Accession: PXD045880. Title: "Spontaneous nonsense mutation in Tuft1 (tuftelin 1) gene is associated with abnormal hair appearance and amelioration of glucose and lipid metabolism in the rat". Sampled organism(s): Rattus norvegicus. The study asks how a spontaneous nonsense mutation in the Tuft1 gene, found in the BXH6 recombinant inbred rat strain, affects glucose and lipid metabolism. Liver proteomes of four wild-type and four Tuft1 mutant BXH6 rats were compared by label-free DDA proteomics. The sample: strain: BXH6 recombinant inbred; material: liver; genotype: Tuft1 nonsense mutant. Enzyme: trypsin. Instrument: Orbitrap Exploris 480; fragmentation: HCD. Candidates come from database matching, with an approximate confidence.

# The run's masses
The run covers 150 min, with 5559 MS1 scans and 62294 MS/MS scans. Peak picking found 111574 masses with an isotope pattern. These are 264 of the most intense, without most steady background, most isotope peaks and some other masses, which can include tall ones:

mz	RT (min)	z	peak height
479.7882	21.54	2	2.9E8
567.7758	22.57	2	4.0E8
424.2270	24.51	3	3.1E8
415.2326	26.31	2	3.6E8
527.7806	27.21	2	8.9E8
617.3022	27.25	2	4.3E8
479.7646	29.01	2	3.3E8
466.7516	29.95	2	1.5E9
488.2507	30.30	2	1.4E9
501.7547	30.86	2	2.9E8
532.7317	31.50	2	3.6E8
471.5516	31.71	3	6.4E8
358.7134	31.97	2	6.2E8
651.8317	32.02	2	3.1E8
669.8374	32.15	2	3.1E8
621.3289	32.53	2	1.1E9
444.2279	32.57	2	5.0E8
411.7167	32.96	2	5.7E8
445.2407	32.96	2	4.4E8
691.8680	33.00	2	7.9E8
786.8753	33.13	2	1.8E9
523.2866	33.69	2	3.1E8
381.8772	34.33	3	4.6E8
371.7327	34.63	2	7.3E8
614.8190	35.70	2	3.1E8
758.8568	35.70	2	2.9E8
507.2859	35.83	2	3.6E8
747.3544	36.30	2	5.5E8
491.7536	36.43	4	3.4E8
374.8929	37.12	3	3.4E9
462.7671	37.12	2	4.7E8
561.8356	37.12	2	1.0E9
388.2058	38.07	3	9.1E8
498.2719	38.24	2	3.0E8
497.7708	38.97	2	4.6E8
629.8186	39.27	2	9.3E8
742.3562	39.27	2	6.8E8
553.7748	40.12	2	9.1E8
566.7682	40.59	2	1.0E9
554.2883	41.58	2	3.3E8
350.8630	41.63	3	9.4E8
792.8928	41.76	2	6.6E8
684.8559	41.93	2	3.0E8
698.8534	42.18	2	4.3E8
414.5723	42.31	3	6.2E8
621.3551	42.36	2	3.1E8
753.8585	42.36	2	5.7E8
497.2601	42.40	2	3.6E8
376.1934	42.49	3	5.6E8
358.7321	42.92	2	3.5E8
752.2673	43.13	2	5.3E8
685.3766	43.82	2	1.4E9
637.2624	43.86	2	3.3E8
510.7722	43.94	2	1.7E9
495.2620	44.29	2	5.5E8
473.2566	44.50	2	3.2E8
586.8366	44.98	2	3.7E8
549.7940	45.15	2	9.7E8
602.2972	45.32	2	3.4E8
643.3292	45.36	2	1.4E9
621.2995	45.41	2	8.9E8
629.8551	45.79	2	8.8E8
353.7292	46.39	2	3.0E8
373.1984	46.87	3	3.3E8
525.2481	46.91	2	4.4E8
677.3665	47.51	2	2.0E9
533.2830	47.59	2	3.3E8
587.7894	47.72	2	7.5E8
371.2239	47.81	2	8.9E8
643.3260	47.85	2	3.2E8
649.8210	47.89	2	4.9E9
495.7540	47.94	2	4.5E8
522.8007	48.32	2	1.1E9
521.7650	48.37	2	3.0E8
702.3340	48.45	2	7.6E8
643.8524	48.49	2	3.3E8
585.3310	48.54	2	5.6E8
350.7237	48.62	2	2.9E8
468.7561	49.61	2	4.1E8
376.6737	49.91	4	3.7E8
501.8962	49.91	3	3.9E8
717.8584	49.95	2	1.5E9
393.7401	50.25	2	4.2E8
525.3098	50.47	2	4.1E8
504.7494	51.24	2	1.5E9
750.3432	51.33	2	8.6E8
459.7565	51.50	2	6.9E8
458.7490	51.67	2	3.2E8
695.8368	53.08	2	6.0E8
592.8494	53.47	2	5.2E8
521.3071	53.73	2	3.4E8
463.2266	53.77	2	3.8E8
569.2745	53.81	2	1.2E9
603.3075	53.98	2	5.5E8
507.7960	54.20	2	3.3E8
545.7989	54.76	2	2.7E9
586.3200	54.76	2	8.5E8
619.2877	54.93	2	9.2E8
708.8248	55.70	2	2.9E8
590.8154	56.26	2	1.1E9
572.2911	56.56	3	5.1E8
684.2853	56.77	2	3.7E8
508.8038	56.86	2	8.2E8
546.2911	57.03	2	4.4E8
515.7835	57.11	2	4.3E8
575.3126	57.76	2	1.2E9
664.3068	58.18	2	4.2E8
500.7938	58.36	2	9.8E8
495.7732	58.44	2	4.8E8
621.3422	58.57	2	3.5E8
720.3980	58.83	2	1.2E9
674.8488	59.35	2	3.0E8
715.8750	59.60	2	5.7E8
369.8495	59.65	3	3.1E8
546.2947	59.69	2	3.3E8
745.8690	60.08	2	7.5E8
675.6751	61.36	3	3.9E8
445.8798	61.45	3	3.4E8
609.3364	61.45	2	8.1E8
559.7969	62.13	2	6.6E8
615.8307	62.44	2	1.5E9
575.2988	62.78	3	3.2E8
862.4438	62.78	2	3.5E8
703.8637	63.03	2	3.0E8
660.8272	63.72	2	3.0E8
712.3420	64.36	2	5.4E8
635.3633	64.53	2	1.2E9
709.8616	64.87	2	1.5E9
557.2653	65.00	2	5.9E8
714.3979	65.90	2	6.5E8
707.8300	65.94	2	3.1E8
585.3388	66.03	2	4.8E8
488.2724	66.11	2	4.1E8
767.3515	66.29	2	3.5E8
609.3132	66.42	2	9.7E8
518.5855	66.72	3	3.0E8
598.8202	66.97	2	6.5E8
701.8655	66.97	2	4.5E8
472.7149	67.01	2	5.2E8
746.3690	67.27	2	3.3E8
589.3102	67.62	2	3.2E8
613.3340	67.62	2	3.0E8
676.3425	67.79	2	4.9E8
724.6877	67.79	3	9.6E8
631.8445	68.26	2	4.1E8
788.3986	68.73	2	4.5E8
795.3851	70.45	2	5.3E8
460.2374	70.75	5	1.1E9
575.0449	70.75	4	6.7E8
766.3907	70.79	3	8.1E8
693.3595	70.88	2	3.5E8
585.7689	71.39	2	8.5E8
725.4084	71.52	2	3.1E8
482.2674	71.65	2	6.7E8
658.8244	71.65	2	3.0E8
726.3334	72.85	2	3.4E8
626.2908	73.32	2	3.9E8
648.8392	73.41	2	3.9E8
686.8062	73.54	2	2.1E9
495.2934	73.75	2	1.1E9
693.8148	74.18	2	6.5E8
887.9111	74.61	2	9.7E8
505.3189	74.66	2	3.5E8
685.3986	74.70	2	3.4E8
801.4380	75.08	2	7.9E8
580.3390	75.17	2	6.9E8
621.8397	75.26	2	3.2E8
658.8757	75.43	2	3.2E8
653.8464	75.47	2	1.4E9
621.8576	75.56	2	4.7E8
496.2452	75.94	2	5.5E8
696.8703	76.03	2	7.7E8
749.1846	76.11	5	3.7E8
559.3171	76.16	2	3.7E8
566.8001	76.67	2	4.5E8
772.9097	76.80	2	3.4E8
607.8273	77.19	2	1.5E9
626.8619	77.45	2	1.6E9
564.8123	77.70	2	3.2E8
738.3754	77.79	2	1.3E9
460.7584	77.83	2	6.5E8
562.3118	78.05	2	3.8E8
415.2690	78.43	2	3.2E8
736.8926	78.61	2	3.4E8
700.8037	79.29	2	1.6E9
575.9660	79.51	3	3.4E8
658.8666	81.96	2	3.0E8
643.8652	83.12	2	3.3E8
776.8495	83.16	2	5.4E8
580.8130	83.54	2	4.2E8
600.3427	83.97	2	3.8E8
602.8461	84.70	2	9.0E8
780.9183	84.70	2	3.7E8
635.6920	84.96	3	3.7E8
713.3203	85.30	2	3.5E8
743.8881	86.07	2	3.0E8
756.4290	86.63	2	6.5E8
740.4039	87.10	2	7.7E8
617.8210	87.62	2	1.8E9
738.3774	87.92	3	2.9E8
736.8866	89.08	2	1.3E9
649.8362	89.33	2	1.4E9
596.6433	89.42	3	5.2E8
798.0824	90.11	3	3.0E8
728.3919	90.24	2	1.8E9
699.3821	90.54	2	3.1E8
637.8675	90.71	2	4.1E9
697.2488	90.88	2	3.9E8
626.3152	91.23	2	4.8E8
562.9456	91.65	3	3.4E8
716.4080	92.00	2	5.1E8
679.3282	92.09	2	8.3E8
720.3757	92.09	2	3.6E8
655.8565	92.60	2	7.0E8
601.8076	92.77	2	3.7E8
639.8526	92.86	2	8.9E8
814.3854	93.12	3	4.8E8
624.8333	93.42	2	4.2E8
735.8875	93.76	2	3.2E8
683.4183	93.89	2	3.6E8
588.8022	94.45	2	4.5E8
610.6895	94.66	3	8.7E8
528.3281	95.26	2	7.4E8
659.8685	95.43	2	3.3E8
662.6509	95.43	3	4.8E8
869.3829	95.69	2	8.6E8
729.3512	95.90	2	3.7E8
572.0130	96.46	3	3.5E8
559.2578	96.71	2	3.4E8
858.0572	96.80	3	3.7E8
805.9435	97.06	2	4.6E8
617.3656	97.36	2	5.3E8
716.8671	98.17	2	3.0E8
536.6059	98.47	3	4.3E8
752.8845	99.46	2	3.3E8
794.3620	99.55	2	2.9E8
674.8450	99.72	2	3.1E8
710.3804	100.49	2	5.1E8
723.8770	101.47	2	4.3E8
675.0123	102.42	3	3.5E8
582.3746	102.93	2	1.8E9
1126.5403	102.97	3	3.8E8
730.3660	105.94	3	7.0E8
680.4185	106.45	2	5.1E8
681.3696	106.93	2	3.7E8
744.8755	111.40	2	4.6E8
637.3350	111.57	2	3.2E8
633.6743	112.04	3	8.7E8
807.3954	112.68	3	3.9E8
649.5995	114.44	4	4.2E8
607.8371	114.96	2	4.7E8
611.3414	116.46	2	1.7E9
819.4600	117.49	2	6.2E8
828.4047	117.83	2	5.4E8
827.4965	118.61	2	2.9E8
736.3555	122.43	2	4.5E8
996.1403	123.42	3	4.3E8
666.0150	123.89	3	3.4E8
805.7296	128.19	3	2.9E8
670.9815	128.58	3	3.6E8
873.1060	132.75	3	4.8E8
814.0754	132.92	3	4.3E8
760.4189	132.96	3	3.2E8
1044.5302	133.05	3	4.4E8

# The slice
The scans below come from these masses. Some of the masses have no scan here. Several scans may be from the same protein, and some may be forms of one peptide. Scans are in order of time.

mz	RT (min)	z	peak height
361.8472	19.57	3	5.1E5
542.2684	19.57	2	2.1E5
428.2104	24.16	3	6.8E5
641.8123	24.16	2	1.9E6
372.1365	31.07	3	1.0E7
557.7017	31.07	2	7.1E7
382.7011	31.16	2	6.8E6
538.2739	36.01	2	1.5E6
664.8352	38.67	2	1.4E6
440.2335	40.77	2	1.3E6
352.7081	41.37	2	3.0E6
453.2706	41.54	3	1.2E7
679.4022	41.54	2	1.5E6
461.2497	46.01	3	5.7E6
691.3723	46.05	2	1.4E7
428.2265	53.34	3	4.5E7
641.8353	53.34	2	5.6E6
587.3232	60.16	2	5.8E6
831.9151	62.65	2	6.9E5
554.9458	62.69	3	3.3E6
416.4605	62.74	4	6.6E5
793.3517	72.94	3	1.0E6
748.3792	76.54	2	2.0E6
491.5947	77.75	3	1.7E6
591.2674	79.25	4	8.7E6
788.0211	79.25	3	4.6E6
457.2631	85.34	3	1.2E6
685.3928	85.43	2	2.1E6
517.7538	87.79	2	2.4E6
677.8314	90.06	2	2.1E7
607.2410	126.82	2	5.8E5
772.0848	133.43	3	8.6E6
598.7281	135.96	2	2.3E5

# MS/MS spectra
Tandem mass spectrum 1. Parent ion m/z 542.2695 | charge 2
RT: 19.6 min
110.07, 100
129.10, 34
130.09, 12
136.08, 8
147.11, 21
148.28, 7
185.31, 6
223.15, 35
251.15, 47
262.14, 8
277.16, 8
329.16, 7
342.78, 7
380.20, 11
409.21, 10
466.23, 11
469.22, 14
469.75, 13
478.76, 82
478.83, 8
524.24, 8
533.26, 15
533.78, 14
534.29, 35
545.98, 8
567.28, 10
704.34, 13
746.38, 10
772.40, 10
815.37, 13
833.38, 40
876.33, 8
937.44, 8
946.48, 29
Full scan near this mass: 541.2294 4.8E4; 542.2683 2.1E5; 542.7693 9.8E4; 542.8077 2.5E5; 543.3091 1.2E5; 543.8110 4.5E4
Candidate sequences: {"HLEHTGFDK": "probable, 90%"}
From: Iron-responsive element-binding protein 2 (Ireb2, Q62751)
Fragment ions: 110.07 imm(H), 251.15 b(2), 833.38 y(7), 223.15 a(2), 129.10 y(1)-H2O, 946.48 y(8), 147.11 y(1), 533.26 prec-H2O++, 469.22 b(8)++, 815.37 y(7)-H2O, 704.34 y(6), 130.09 y(1)-NH3, 380.20 b(3), 466.23 y(4), 409.21 y(3), 567.28 y(5), 262.14 y(2), 937.44 b(8), 329.16 b(6)-H2O++

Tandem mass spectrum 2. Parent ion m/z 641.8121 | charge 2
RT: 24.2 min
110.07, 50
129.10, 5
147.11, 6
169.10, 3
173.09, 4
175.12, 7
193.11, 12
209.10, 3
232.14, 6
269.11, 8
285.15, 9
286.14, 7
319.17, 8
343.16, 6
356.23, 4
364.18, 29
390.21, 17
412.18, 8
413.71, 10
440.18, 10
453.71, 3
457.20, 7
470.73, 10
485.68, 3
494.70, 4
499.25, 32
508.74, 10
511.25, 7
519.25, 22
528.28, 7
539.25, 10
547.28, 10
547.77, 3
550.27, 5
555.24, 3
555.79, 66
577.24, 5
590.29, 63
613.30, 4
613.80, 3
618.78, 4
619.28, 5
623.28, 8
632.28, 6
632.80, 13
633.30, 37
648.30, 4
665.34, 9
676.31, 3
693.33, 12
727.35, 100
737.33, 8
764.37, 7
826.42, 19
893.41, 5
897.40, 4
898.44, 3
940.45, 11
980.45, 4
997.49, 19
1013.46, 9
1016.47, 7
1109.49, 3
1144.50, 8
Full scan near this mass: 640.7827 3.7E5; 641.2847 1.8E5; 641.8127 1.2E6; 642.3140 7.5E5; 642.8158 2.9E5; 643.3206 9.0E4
Candidate sequences: {"GDLGNVHAEASGR": "confident, 99%"}
From: Copper chaperone for superoxide dismutase (Ccs, Q9JK72)
Fragment ions: 727.35 y(7), 555.79 y(11)++, 590.29 y(6), 110.07 imm(H), 633.30 prec-NH3++, 499.25 y(10)++, 364.18 y(7)++, 519.25 y(5), 826.42 y(8), 997.49 y(10), 390.21 y(4), 632.80 prec-H2O++, 693.33 b(7), 940.45 y(9), 413.71 y(8)++, 547.28 y(11)-NH3++, 470.73 y(9)++, 539.25 b(6)-NH3, 440.18 b(5)-NH3, 285.15 internal-LGN, 665.34 a(7), 319.17 y(3), 457.20 b(5), 764.37 b(8), 175.12 y(1), 286.14 b(3), 343.16 b(4), 232.14 y(2), 893.41 b(9), 613.30 y(12)++, 980.45 y(10)-NH3, 676.31 b(7)-NH3, 209.10 internal-HA

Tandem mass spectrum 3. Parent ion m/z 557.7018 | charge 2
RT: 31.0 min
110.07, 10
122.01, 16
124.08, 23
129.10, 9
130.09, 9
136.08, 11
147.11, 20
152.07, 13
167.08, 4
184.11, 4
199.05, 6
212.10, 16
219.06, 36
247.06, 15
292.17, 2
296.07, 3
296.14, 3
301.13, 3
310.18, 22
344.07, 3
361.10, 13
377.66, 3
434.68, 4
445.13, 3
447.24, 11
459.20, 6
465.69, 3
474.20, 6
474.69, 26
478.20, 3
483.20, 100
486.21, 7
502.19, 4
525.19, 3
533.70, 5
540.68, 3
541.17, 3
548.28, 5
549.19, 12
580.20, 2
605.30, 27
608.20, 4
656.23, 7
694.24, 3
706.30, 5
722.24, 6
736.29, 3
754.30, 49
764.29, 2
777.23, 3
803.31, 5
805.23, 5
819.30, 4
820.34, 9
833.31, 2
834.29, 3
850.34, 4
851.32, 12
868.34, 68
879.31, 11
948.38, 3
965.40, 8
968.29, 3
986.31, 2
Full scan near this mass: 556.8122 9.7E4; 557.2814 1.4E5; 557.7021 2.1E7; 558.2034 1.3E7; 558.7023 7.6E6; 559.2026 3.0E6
Candidate sequences: {"C(+45.99)PNC(+45.99)GTHYK": "confident, 99%"}
From: Cytochrome c oxidase subunit 5B, mitochondrial (Cox5b, P12075)
Fragment ions: 483.20 y(8)++, 868.34 y(7), 754.30 y(6), 219.06 a(2), 605.30 y(5), 474.69 y(8)-NH3++, 310.18 y(2), 147.11 y(1), 212.10 internal-PN, 122.01 a(1), 247.06 b(2), 361.10 b(3), 851.32 y(7)-NH3, 549.19 prec-NH3++, 136.08 imm(Y), 447.24 y(3), 110.07 imm(H), 129.10 y(1)-H2O, 130.09 y(1)-NH3, 965.40 y(8), 656.23 internal-PNC(+45.99)GTH, 459.20 internal-GTHY, 474.20 y(8)-H2O++, 548.28 y(4), 805.23 b(7), 184.11 internal-PN-CO, 434.68 y(7)++, 850.34 y(7)-H2O, 736.29 y(6)-H2O, 777.23 a(7), 296.14 internal-GTH, 445.13 internal-C(+45.99)GTH, 344.07 b(3)-NH3, 301.13 internal-HY, 968.29 b(8), 377.66 y(6)++, 292.17 y(2)-H2O

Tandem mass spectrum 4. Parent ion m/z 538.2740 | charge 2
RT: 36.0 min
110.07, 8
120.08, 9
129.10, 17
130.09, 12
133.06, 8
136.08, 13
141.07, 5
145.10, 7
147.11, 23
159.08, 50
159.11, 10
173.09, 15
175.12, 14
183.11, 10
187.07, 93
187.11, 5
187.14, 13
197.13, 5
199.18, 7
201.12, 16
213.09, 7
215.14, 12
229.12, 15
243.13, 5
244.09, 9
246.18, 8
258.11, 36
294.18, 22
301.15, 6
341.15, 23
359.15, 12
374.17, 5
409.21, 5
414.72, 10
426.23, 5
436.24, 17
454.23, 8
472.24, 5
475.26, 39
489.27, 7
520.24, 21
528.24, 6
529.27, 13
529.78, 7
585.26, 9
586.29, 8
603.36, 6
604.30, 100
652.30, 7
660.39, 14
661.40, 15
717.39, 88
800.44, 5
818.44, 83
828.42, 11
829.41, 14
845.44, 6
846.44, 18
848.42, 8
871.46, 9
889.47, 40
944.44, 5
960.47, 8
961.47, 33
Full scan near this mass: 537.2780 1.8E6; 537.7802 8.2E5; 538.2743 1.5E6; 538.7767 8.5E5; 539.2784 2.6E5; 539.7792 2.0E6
Candidate sequences: {"DAATLESNVR": "confident, 99%"}
From: FAD-dependent oxidoreductase domain-containing protein 1 (Foxred1, A6JYJ8)
Fragment ions: 604.30 y(5), 187.07 b(2), 717.39 y(6), 818.44 y(7), 159.08 a(2), 889.47 y(8), 475.26 y(4), 258.11 b(3), 341.15 b(4)-H2O, 436.24 y(8)-H2O++, 173.09 internal-AT, 175.12 y(1), 187.14 internal-TL-CO, 529.27 prec-H2O++, 359.15 b(4), 215.14 internal-TL, 871.46 y(8)-H2O, 145.10 internal-AT-CO, 301.15 internal-SNV, 243.13 internal-LE, 197.13 internal-TL-H2O, 472.24 b(5)

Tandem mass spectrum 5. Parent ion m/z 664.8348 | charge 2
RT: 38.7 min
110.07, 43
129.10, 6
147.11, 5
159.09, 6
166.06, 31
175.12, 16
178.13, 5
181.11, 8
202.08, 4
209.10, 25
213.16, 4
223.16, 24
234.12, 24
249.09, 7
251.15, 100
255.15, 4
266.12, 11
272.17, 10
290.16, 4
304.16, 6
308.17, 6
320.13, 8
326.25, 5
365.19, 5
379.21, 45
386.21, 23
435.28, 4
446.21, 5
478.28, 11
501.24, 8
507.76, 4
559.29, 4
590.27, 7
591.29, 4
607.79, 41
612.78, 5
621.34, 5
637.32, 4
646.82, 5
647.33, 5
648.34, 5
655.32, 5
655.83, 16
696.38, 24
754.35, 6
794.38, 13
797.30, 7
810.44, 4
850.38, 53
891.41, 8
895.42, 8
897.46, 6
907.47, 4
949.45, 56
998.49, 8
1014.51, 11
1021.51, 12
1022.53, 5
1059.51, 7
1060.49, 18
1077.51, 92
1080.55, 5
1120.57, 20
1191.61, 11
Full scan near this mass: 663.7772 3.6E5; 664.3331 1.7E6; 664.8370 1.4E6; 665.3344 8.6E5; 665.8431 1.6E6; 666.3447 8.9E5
Candidate sequences: {"HAVNIEGFQSAR": "probable, 90%"}
From: KN motif and ankyrin repeat domains 1 (Kank1, A0A8I6GML0)
Fragment ions: 110.07 imm(H), 209.10 b(2), 1120.57 y(10), 175.12 y(1), 794.38 y(7), 1021.51 y(9), 1191.61 y(11), 181.11 a(2), 308.17 b(3), 647.33 y(6)-H2O, 290.16 b(3)-H2O, 907.47 y(8), 591.29 y(5)-NH3
Looks chimeric with: LHQVWYDNPR, 2+, precursor 664.33. Ions: 251.15 b(2), 272.17 y(2), 379.21 b(3), 386.21 y(3), 478.28 b(4), 501.24 y(4), 850.38 y(6), 949.45 y(7), 1077.51 y(8)

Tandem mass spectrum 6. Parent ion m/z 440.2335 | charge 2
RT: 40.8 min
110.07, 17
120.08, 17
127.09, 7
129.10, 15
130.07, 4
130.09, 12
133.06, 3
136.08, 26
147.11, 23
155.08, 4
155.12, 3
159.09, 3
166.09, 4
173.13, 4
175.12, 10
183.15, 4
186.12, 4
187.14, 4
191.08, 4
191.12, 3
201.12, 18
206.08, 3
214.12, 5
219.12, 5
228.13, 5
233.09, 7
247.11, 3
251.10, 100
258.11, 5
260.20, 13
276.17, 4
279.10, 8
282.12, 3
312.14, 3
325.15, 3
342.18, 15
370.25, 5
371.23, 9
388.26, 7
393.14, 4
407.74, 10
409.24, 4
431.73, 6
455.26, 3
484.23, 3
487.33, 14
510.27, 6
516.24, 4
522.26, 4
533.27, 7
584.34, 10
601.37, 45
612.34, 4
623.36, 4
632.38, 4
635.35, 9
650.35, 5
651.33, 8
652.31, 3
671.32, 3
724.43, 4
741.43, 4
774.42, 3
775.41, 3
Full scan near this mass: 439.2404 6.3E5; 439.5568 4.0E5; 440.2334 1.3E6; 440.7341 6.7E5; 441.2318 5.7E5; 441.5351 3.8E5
Candidate sequences: {"DYNVQIK": "confident, 99%"}
From: Vigilin (Hdlbp, Q9Z1A6)
Fragment ions: 251.10 a(2), 601.37 y(5), 136.08 imm(Y), 147.11 y(1), 129.10 y(1)-H2O, 342.18 internal-NVQ, 487.33 y(4), 260.20 y(2), 130.09 y(1)-NH3, 584.34 y(5)-NH3, 371.23 y(3)-NH3, 279.10 b(2), 388.26 y(3), 370.25 y(3)-H2O, 214.12 internal-NV, 228.13 internal-VQ, 393.14 b(3), 186.12 internal-NV-CO, 455.26 internal-NVQI

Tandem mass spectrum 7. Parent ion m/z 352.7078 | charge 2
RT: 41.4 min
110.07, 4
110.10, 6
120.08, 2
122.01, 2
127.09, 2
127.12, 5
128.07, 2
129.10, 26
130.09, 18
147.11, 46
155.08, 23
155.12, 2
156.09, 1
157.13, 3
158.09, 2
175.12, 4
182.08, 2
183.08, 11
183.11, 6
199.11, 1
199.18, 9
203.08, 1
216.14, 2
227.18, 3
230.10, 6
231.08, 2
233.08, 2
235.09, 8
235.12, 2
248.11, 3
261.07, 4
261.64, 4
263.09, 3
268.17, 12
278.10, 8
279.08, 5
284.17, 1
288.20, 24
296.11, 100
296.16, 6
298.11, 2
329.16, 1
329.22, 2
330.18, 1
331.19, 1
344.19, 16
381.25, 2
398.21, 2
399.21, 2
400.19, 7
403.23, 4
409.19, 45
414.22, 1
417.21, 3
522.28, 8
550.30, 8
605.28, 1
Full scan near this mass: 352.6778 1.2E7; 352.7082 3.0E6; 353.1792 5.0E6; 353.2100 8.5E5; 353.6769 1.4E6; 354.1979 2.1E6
Candidate sequences: unknown

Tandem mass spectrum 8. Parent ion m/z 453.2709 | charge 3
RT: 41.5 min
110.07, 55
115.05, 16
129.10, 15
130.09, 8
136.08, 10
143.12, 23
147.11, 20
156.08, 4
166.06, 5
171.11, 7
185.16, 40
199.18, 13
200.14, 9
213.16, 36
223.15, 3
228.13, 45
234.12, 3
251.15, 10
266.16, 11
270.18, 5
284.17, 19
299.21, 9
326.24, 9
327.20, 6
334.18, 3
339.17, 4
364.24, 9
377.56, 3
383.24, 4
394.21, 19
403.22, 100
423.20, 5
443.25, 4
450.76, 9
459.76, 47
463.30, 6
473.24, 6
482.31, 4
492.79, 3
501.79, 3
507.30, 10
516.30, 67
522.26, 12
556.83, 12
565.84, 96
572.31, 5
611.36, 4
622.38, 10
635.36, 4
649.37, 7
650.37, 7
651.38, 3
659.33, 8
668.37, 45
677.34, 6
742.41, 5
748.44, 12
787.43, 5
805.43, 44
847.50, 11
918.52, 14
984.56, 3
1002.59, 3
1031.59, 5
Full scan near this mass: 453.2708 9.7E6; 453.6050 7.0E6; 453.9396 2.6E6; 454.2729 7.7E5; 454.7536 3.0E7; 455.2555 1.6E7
Candidate sequences: {"GGLVLIHGEVVHK": "confident, 99%"}
From: Phytanoyl-CoA dioxygenase domain-containing protein 1 (Phyhd1, Q5BJP9)
Fragment ions: 403.22 y(7)++, 565.84 y(10)++, 516.30 y(9)++, 110.07 imm(H), 459.76 y(8)++, 668.37 y(6), 228.13 b(3), 805.43 y(7), 185.16 internal-LV-CO, 213.16 internal-LV, 143.12 internal-GL-CO, 147.11 y(1), 394.21 y(7)-H2O++, 284.17 y(2), 115.05 b(2), 129.10 y(1)-H2O, 918.52 y(8), 556.83 y(10)-H2O++, 266.16 y(2)-H2O, 251.15 internal-IH, 622.38 y(11)++, 507.30 y(9)-H2O++, 326.24 internal-LVL, 450.76 y(8)-H2O++, 364.24 internal-LIH, 299.21 a(4), 200.14 a(3), 130.09 y(1)-NH3, 650.37 y(6)-H2O, 171.11 internal-GL, 463.30 internal-VLIH, 327.20 b(4), 270.18 internal-GLV, 1031.59 y(9), 423.20 internal-HGEV, 611.36 y(5), 383.24 y(3), 482.31 y(4), 377.56 y(10)+++, 223.15 internal-IH-CO

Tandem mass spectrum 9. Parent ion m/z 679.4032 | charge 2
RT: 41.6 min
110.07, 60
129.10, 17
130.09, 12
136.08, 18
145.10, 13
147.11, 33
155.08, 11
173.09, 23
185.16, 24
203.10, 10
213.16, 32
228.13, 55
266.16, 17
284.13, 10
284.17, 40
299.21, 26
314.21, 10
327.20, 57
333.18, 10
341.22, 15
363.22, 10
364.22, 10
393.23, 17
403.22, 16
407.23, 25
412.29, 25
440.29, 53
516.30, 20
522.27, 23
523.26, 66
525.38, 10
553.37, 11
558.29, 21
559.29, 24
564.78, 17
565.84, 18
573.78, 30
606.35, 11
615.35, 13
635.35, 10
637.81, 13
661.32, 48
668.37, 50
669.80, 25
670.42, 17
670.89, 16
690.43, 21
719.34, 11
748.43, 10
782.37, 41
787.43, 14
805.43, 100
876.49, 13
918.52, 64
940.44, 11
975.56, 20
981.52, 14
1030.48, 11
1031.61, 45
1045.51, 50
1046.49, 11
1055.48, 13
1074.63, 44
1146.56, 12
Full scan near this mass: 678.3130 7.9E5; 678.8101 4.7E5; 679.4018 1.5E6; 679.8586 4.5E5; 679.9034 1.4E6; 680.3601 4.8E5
Same neutral mass as scan 8, in a different charge state and at about the same time. Recurring here: scan 8's y(2), y(6), y(7), y(7)++, y(8), y(9), y(9)++ and y(10)++.
Candidate sequences: {"GGLVLIHGEVVHK": "confident, 99%"}
From: Phytanoyl-CoA dioxygenase domain-containing protein 1 (Phyhd1, Q5BJP9)
Fragment ions: 805.43 y(7), 918.52 y(8), 110.07 imm(H), 327.20 b(4), 228.13 b(3), 440.29 b(5), 668.37 y(6), 1031.61 y(9), 1074.63 b(11), 284.17 y(2), 147.11 y(1), 213.16 internal-LV, 299.21 a(4), 412.29 a(5), 185.16 internal-LV-CO, 690.43 b(7), 975.56 b(10), 516.30 y(9)++, 565.84 y(10)++, 129.10 y(1)-H2O, 266.16 y(2)-H2O, 670.89 prec-NH3++, 403.22 y(7)++, 787.43 y(7)-H2O, 876.49 b(9), 130.09 y(1)-NH3, 553.37 b(6), 606.35 b(12)++, 525.38 a(6)

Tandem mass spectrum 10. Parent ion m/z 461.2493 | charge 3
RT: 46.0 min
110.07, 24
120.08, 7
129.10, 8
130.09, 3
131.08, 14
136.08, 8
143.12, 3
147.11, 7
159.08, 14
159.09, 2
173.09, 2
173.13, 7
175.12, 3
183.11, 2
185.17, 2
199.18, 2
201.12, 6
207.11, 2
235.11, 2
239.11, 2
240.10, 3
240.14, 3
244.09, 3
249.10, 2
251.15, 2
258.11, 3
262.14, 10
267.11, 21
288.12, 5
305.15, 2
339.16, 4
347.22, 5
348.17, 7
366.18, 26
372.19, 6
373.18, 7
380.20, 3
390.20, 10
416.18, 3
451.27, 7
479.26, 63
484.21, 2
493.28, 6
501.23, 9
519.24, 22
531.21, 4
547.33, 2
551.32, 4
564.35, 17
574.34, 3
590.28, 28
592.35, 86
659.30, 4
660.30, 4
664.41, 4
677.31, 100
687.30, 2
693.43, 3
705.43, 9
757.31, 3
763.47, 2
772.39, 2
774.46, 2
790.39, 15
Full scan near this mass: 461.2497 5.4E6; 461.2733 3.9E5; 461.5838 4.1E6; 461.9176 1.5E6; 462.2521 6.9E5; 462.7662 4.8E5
Candidate sequences: {"HEVLLISAEQDK": "confident, 99%"}
From: Vigilin (Hdlbp, Q9Z1A6)
Fragment ions: 677.31 y(6), 592.35 b(5), 479.26 b(4), 590.28 y(5), 366.18 b(3), 110.07 imm(H), 519.24 y(4), 267.11 b(2), 564.35 a(5), 790.39 y(7), 131.08 internal-SA-CO, 159.08 internal-SA, 390.20 y(3), 262.14 y(2), 501.23 y(4)-H2O, 705.43 b(6), 129.10 y(1)-H2O, 373.18 y(3)-NH3, 173.13 internal-IS-CO, 147.11 y(1), 348.17 b(3)-H2O, 451.27 a(4), 201.12 internal-IS, 372.19 y(3)-H2O, 288.12 internal-SAE, 339.16 y(6)++, 659.30 y(6)-H2O, 130.09 y(1)-NH3, 258.11 internal-EQ, 244.09 internal-QD, 416.18 internal-SAEQ, 240.14 b(4)++, 240.10 internal-EQ-H2O, 239.11 a(2), 249.10 b(2)-H2O, 772.39 y(7)-H2O, 183.11 internal-IS-H2O

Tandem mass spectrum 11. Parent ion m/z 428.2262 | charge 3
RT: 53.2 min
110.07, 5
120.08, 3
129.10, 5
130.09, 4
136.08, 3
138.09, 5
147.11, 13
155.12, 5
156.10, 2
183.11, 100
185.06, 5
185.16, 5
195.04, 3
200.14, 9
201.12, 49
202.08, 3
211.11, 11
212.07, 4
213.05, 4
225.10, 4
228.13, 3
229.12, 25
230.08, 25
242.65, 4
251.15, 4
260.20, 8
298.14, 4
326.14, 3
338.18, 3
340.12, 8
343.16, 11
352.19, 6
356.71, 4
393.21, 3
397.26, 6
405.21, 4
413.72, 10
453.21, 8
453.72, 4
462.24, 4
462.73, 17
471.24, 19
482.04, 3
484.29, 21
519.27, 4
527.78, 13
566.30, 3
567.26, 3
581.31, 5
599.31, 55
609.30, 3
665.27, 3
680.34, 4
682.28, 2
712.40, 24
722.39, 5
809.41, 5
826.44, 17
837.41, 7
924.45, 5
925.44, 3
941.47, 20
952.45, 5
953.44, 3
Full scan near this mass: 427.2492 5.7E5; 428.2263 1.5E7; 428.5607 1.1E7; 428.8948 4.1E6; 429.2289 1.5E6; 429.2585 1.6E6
Candidate sequences: {"EVLDNLDSHLK": "confident, 99%"}
From: L-gulonolactone oxidase (Gulo, P10867)
Fragment ions: 599.31 y(5), 201.12 a(2), 229.12 b(2), 230.08 internal-DN, 712.40 y(6), 484.29 y(4), 941.47 y(8), 471.24 y(8)++, 826.44 y(7), 462.73 y(8)-NH3++, 147.11 y(1), 527.78 y(9)++, 211.11 b(2)-H2O, 343.16 internal-LDN, 413.72 y(7)++, 200.14 internal-NL-CO, 260.20 y(2), 453.21 internal-LDSH, 340.12 internal-DSH, 352.19 y(9)+++, 397.26 y(3), 581.31 y(5)-H2O, 129.10 y(1)-H2O, 110.07 imm(H), 809.41 y(7)-NH3, 251.15 internal-HL, 130.09 y(1)-NH3, 242.65 y(4)++, 462.24 y(8)-H2O++, 225.10 internal-SH, 405.21 y(7)-NH3++, 519.27 y(9)-NH3++, 356.71 y(6)++, 228.13 internal-NL, 202.08 internal-DN-CO, 338.18 internal-SHL

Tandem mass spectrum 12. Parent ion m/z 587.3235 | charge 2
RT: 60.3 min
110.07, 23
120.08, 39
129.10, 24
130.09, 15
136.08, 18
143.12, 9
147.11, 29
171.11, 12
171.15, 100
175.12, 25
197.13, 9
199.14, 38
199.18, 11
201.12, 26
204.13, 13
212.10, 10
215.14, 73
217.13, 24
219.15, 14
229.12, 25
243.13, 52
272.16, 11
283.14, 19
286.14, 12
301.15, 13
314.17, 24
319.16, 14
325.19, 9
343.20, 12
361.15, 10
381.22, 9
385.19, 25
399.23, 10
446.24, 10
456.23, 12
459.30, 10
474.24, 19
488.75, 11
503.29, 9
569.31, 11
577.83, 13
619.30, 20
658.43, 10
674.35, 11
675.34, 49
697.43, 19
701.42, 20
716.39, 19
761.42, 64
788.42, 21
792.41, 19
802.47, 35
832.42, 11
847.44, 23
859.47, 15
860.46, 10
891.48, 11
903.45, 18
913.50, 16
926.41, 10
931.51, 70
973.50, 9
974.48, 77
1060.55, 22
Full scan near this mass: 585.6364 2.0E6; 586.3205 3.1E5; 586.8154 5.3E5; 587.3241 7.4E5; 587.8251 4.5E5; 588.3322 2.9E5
Candidate sequences: {"LEETLEQLAK": "confident, 98%"}
From: Oxysterol-binding protein (Osbp, D4A9D8)
Fragment ions: 215.14 a(2), 931.51 y(8), 243.13 b(2), 802.47 y(7), 147.11 y(1), 201.12 y(2)-NH3, 129.10 y(1)-H2O, 1060.55 y(9), 701.42 y(6), 913.50 y(8)-H2O, 130.09 y(1)-NH3, 459.30 y(4)
Looks chimeric with: VVDALGNAIDGK, 2+, precursor 586.32. Ions: 199.14 b(2), 204.13 y(2), 314.17 b(3), 319.16 y(3), 503.29 y(5), 674.35 y(7), 973.50 y(10)

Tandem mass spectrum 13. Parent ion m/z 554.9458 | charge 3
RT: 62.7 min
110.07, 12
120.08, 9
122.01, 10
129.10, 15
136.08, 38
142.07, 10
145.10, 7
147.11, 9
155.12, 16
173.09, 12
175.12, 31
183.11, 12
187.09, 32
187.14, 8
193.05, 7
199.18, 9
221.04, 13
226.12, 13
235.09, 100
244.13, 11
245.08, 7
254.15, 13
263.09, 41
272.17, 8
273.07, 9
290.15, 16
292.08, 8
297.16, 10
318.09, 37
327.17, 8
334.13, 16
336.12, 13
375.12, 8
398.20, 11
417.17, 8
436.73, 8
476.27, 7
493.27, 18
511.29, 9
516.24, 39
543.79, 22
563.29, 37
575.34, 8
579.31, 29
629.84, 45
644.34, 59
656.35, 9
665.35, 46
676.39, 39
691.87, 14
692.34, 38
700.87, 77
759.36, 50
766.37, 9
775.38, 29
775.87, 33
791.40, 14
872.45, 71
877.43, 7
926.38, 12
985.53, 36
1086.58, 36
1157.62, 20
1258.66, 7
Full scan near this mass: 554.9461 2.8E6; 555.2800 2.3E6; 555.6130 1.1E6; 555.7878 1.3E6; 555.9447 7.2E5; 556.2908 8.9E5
Candidate sequences: {"LC(+45.99)AATATILDKPEDR": "confident, 99%"}
From: D-dopachrome decarboxylase (Ddt, P80254)
Fragment ions: 235.09 a(2), 700.87 y(13)++, 872.45 y(7), 644.34 y(5), 759.36 y(6), 665.35 y(12)++, 629.84 y(11)++, 263.09 b(2), 516.24 y(4), 985.53 y(8), 1086.58 y(9), 175.12 y(1), 579.31 y(10)++, 543.79 y(9)++, 1157.62 y(10), 493.27 y(8)++, 334.13 b(3), 290.15 y(2), 691.87 y(13)-H2O++, 221.04 internal-C(+45.99)A, 173.09 internal-AT, 244.13 internal-DK, 656.35 y(12)-H2O++, 766.37 y(14)-H2O++, 292.08 internal-C(+45.99)AA, 436.73 y(7)++, 193.05 internal-C(+45.99)A-CO, 1258.66 y(11), 245.08 b(2)-H2O, 145.10 internal-AT-CO

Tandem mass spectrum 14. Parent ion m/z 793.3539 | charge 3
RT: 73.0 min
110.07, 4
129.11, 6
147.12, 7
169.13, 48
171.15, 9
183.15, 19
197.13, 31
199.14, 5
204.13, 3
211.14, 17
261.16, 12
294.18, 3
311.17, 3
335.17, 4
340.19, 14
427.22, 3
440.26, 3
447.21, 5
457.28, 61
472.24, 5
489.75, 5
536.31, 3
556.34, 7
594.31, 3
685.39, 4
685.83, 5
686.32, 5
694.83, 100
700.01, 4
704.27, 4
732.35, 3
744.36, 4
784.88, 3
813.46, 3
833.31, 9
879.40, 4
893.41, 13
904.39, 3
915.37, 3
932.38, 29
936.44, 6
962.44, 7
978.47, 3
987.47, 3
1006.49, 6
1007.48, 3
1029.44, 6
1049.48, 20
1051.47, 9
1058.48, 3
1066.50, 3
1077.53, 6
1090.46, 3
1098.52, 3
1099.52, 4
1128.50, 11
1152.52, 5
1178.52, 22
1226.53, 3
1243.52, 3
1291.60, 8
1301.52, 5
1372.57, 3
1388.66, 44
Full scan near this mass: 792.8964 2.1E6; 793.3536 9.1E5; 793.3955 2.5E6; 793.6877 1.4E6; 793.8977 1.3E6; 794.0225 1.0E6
Candidate sequences: {"VVGGGHSPSDIAC(+45.99)TDGFM(+15.99)IHMGK": "confident, 99%"}
From: L-gulonolactone oxidase (Gulo, P10867)
Fragment ions: 893.41 b(10), 171.15 a(2), 1051.47 y(9), 147.12 y(1), 1077.53 b(12), 936.44 y(8), 1006.49 b(11), 1301.52 y(11), 199.14 b(2), 472.24 y(4), 1152.52 y(10), 447.21 b(10)++, 110.07 imm(H), 335.17 y(3), 204.13 y(2), 1090.46 y(21)++, 594.31 b(7), 1372.57 y(12), 1226.53 b(13), 732.35 y(6), 987.47 y(9)-CH4SO

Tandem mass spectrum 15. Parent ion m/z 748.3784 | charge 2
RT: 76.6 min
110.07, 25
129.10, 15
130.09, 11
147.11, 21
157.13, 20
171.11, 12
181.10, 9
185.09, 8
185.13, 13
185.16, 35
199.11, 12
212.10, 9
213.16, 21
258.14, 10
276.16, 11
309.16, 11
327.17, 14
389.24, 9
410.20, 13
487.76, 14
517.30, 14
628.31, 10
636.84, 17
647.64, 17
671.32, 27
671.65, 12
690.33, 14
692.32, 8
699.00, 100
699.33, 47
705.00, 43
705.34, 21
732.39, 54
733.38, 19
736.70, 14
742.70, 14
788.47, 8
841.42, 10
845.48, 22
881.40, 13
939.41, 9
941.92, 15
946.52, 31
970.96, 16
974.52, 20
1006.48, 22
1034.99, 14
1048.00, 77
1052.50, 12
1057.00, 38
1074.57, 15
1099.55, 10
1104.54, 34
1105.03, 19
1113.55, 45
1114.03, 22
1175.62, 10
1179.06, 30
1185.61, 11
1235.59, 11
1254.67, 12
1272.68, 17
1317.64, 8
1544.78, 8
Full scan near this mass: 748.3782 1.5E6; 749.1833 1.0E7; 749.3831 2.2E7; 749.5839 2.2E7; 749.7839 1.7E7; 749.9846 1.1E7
Candidate sequences: {"TTATM(+15.99)WALQSIEK": "probable, 90%"}
From: Transmembrane protein 205 (Tmem205, A6JNV8)
Fragment ions: 1104.54 y(9)-NH3, 147.11 y(1), 974.52 y(8), 129.10 y(1)-H2O, 276.16 y(2), 130.09 y(1)-NH3, 258.14 y(2)-H2O, 389.24 y(3), 185.09 b(2)-H2O

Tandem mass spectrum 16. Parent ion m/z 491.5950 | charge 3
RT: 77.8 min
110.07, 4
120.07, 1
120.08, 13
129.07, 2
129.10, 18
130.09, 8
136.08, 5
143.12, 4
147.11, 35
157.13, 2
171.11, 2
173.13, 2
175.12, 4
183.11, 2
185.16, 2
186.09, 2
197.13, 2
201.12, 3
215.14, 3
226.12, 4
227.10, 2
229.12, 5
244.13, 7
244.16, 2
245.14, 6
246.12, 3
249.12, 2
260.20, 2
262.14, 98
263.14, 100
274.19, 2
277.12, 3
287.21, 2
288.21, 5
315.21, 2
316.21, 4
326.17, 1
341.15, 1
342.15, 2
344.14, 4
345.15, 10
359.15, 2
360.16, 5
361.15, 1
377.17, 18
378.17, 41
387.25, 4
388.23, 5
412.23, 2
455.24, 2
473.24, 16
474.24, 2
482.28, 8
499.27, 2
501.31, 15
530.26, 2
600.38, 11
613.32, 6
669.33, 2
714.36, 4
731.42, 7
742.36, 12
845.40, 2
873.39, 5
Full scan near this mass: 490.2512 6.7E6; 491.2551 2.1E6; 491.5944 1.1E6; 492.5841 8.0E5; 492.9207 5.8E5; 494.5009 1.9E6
Candidate sequences: {"RLPDMEMVINVR": "probable, 90%"}
From: Protein O-glucosyltransferase 1 (Poglut1, G3V9D0)
Fragment ions: 501.31 y(4), 742.36 b(6), 600.38 y(5), 482.28 b(4), 731.42 y(6), 613.32 b(5), 873.39 b(7), 388.23 y(3), 714.36 a(6), 175.12 y(1), 845.40 a(7), 274.19 y(2)

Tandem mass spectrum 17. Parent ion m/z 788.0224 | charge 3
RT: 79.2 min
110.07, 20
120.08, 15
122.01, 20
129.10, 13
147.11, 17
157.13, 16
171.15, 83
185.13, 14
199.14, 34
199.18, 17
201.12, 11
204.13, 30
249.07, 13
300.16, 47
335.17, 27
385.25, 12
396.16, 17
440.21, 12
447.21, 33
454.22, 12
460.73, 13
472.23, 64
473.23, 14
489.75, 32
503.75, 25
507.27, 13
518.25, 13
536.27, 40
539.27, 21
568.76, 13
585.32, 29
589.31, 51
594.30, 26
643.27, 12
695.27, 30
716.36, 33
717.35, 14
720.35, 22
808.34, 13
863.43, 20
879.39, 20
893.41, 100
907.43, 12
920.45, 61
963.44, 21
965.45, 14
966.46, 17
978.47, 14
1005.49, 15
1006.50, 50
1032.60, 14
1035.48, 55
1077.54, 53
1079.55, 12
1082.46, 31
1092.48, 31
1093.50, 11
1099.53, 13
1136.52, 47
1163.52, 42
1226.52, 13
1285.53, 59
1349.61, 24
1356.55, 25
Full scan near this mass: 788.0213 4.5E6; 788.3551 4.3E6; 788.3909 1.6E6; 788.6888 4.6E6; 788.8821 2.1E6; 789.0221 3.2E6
Relative to scan 14, the neutral mass is about 15.99 Da lighter. Shared peaks include scan 14's b(10)++, b(11), b(12), b(13), y(1), y(2), y(3) and y(4). Shifted by that mass: that scan's y(6) to 716.36, y(8) to 920.45, y(9) to 1035.48, y(10) to 1136.52, y(11) to 1285.53.
Candidate sequences: {"VVGGGHSPSDIAC(+45.99)TDGFMIHMGK": "confident, 99%"}
From: L-gulonolactone oxidase (Gulo, P10867)
Fragment ions: 893.41 b(10), 171.15 a(2), 472.23 y(4), 920.45 y(8), 1285.53 y(11), 1035.48 y(9), 1077.54 b(12), 1006.50 b(11), 1136.52 y(10), 300.16 internal-DIA, 199.14 b(2), 716.36 y(6), 447.21 b(10)++, 1082.46 y(21)++, 204.13 y(2), 585.32 y(5), 335.17 y(3), 594.30 b(7), 503.75 b(11)++, 1356.55 y(12), 539.27 b(12)++, 863.43 y(7), 110.07 imm(H), 147.11 y(1), 157.13 internal-IA-CO, 120.08 imm(F), 185.13 internal-IA, 507.27 b(6), 129.10 y(1)-H2O, 460.73 y(8)++, 568.76 y(10)++, 1226.52 b(13), 518.25 y(9)++, 454.22 y(4)-H2O

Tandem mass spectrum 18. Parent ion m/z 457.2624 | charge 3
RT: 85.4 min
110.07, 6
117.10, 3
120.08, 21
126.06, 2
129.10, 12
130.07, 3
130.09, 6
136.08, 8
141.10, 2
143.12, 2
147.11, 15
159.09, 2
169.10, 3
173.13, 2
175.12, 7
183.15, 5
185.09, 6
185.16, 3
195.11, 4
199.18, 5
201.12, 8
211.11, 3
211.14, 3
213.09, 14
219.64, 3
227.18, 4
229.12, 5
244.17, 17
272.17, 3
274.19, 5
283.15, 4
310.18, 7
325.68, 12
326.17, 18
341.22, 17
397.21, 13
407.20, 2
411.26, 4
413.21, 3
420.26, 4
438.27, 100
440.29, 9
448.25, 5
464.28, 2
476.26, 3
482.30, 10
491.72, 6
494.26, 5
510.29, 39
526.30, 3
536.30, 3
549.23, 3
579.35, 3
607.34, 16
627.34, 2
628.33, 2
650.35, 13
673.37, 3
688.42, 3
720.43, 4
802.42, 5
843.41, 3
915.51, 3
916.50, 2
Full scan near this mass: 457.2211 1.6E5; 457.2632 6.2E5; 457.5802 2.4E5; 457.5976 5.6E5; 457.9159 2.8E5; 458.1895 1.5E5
Candidate sequences: {"APLDIPIPDPPPK": "confident, 99%"}
From: Proteasome activator complex subunit 2 (Psme2, Q63798)
Fragment ions: 438.27 y(4), 510.29 b(5), 326.17 internal-PLD, 244.17 y(2), 341.22 y(3), 607.34 b(6), 147.11 y(1), 213.09 internal-PD, 650.35 y(6), 397.21 b(4), 129.10 y(1)-H2O, 325.68 y(6)++, 482.30 a(5), 201.12 internal-LD-CO, 130.09 y(1)-NH3, 185.09 internal-PD-CO, 229.12 internal-LD, 183.15 internal-PL-CO, 195.11 internal-PP, 720.43 b(7), 420.26 y(4)-H2O, 211.14 internal-PL, 579.35 a(6), 219.64 y(4)++, 169.10 b(2), 141.10 a(2)

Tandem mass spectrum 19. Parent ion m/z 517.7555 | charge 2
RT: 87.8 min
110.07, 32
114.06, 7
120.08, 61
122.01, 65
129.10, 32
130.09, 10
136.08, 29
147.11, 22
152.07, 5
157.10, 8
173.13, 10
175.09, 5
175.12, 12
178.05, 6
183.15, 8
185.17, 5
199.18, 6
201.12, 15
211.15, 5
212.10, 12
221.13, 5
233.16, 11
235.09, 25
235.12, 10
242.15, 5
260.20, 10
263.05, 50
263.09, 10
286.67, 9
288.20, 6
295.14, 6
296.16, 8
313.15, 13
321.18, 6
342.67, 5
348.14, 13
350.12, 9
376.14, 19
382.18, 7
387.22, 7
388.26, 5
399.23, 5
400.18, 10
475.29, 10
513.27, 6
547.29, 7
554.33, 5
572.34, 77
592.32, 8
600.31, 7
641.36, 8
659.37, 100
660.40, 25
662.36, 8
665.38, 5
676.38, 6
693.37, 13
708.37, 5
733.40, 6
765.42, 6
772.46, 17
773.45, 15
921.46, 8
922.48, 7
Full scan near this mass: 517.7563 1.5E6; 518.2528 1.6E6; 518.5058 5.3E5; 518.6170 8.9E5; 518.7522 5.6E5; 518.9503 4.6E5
Candidate sequences: {"(+42.01)-AC(+45.99)LSPSQLK": "confident, 99%"}
From: Phytanoyl-CoA dioxygenase domain-containing protein 1 (Phyhd1, Q5BJP9)
Fragment ions: 659.37 y(6), 572.34 y(5), 263.05 b(2), 129.10 y(1)-H2O, 147.11 y(1), 376.14 b(3), 772.46 y(7), 313.15 internal-PSQ, 348.14 a(3), 400.18 internal-SPSQ, 130.09 y(1)-NH3, 475.29 y(4), 260.20 y(2), 350.12 internal-C(+45.99)LS, 286.67 y(5)++, 921.46 y(8), 641.36 y(6)-H2O, 114.06 b(1), 321.18 y(6)-H2O++, 295.14 internal-PSQ-H2O, 388.26 y(3), 554.33 y(5)-H2O

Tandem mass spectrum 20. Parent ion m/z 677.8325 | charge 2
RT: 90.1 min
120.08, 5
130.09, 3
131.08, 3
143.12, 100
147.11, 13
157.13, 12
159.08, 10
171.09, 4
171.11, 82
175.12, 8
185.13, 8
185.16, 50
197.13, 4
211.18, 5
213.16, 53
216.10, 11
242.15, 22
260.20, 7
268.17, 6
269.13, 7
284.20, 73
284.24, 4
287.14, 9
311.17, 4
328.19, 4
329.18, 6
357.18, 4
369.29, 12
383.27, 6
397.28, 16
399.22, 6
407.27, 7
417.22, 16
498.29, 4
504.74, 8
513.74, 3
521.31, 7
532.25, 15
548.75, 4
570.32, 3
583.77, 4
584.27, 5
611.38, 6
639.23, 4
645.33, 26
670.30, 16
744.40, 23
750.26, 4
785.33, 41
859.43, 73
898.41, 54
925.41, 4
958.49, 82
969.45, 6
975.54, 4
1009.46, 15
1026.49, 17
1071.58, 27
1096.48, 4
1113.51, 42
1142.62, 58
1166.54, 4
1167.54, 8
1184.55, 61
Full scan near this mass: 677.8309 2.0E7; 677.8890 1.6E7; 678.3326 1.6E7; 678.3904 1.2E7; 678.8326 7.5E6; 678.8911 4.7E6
Candidate sequences: {"AVASQLDC(+45.99)NFLK": "confident, 99%"}
From: 26S proteasome regulatory subunit 10B (Psmc6, A6KDZ6)
Fragment ions: 143.12 a(2), 171.11 b(2), 1184.55 y(10), 898.41 y(7), 1113.51 y(9), 785.33 y(6), 242.15 b(3), 670.30 y(5), 147.11 y(1), 216.10 internal-SQ, 159.08 internal-AS, 287.14 internal-ASQ, 504.74 y(8)-H2O++, 521.31 y(4), 260.20 y(2), 407.27 y(3), 269.13 internal-ASQ-H2O, 329.18 b(4), 120.08 imm(F), 584.27 y(10)-H2O++ M+1, 548.75 y(9)-NH3++, 583.77 y(10)-H2O++, 311.17 b(4)-H2O, 357.18 internal-QLD, 1096.48 y(9)-NH3, 131.08 internal-AS-CO, 513.74 y(8)++, 130.09 y(1)-NH3, 570.32 b(6)
Looks chimeric with: LVAIVDVIDQNR, 2+, precursor 677.89. Ions: 175.12 y(1), 213.16 b(2), 284.20 b(3), 397.28 b(4), 417.22 y(3), 532.25 y(4), 611.38 b(6), 645.33 y(5), 744.40 y(6), 859.43 y(7), 958.49 y(8), 1071.58 y(9), 1142.62 y(10)

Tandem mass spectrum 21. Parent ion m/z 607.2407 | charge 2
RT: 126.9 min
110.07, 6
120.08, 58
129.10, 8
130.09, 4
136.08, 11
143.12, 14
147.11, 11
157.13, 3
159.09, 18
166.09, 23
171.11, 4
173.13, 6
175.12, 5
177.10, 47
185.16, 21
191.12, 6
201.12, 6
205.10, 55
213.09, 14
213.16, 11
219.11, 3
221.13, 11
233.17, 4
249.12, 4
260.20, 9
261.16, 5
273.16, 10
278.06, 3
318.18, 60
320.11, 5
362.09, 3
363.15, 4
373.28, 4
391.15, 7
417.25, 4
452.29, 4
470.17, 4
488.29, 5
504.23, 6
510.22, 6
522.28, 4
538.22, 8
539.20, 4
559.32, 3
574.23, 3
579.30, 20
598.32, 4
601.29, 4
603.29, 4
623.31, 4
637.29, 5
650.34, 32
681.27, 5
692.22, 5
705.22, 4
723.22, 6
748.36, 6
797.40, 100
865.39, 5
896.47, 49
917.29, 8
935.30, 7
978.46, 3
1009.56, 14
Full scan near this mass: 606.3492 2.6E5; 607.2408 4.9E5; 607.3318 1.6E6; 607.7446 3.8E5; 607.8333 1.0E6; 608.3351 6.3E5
Candidate sequences: {"QDWGSC(+45.99)PDIF": "probable, 90%"}
From: Oxysterol-binding protein (Osbp, D4A9D8)
Fragment ions: 120.08 imm(F), 166.09 y(1), 159.09 imm(W), 917.29 b(8)-H2O, 935.30 b(8), 723.22 b(6), 261.16 y(2)-H2O, 705.22 b(6)-H2O, 470.17 b(4)-NH3, 574.23 b(5)
Looks chimeric with: GFLVFAGC(+45.99)LLK, 2+, precursor 607.33. Ions: 147.11 y(1), 205.10 b(2), 260.20 y(2), 318.18 b(3), 373.28 y(3), 417.25 b(4), 522.28 y(4), 579.30 y(5), 650.34 y(6), 797.40 y(7), 896.47 y(8), 1009.56 y(9)

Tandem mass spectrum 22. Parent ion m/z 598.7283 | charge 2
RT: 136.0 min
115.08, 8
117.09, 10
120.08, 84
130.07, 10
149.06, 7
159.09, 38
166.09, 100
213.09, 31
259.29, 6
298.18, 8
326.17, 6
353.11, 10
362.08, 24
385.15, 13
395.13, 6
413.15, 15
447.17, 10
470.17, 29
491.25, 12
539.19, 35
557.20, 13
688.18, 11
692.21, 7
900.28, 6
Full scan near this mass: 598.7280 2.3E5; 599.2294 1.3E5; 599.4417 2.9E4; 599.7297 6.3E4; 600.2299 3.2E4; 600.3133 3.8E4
Candidate sequences: {"(-17.03)-QDWGSC(+45.99)PDIF": "confident, 98%"}
From: Oxysterol-binding protein (Osbp, D4A9D8)
Fragment ions: 166.09 y(1), 120.08 imm(F), 159.09 imm(W), 539.19 b(5)-H2O, 213.09 internal-PD, 470.17 b(4), 362.08 internal-C(+45.99)PD, 413.15 b(3), 385.15 a(3), 557.20 b(5), 491.25 y(4), 326.17 internal-PDI, 395.13 b(3)-H2O

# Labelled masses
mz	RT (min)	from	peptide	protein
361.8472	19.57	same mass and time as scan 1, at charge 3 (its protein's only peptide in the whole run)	HLEHTGFDK	Ireb2 (rests on one peptide)
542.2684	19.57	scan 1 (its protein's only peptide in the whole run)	HLEHTGFDK	Ireb2 (rests on one peptide)
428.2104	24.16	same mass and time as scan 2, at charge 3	GDLGNVHAEASGR	Ccs
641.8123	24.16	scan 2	GDLGNVHAEASGR	Ccs
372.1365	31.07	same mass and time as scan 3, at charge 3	C(+45.99)PNC(+45.99)GTHYK	Cox5b
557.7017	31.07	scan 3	C(+45.99)PNC(+45.99)GTHYK	Cox5b
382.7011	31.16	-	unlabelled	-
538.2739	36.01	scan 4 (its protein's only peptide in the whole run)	DAATLESNVR	Foxred1 (rests on one peptide)
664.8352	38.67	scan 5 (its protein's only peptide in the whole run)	HAVNIEGFQSAR	Kank1 (rests on one peptide)
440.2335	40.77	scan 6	DYNVQIK	Hdlbp
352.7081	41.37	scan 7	unlabelled	-
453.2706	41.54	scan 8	GGLVLIHGEVVHK	Phyhd1
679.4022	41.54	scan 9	GGLVLIHGEVVHK	Phyhd1
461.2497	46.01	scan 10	HEVLLISAEQDK	Hdlbp
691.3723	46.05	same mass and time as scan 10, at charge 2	HEVLLISAEQDK	Hdlbp
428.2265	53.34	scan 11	EVLDNLDSHLK	Gulo
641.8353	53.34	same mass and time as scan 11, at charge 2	EVLDNLDSHLK	Gulo
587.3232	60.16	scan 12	LEETLEQLAK	Osbp
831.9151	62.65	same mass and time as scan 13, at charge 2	LC(+45.99)AATATILDKPEDR	Ddt
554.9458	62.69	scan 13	LC(+45.99)AATATILDKPEDR	Ddt
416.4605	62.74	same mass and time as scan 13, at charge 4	LC(+45.99)AATATILDKPEDR	Ddt
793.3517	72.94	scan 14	VVGGGHSPSDIAC(+45.99)TDGFM(+15.99)IHMGK	Gulo
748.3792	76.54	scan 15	TTATM(+15.99)WALQSIEK	Tmem205
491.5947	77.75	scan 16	RLPDMEMVINVR	Poglut1
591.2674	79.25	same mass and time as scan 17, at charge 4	VVGGGHSPSDIAC(+45.99)TDGFMIHMGK	Gulo
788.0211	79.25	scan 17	VVGGGHSPSDIAC(+45.99)TDGFMIHMGK	Gulo
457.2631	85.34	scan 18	APLDIPIPDPPPK	Psme2
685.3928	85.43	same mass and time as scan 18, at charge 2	APLDIPIPDPPPK	Psme2
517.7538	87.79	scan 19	(+42.01)-AC(+45.99)LSPSQLK	Phyhd1
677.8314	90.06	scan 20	AVASQLDC(+45.99)NFLK	Psmc6
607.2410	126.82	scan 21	QDWGSC(+45.99)PDIF	Osbp
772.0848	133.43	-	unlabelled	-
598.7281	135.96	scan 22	(-17.03)-QDWGSC(+45.99)PDIF	Osbp

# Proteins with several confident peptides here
- Scans 6 and 10: 2 peptides of Vigilin (Hdlbp, Q9Z1A6). These scans cover residues 210-221 and 902-908 of its 1268 residues.
- Scans 8, 9 and 19: 2 peptides of Phytanoyl-CoA dioxygenase domain-containing protein 1 (Phyhd1, Q5BJP9). These scans cover residues 2-10 and 235-247 of its 291 residues.
- Scans 11, 14 and 17: 2 peptides of L-gulonolactone oxidase (Gulo, P10867). These scans cover residues 49-71 and 201-211 of its 440 residues.
- Scans 12, 21 and 22: 2 peptides of Oxysterol-binding protein (Osbp, D4A9D8). These scans cover residues 302-311 and 796-805 of its 805 residues.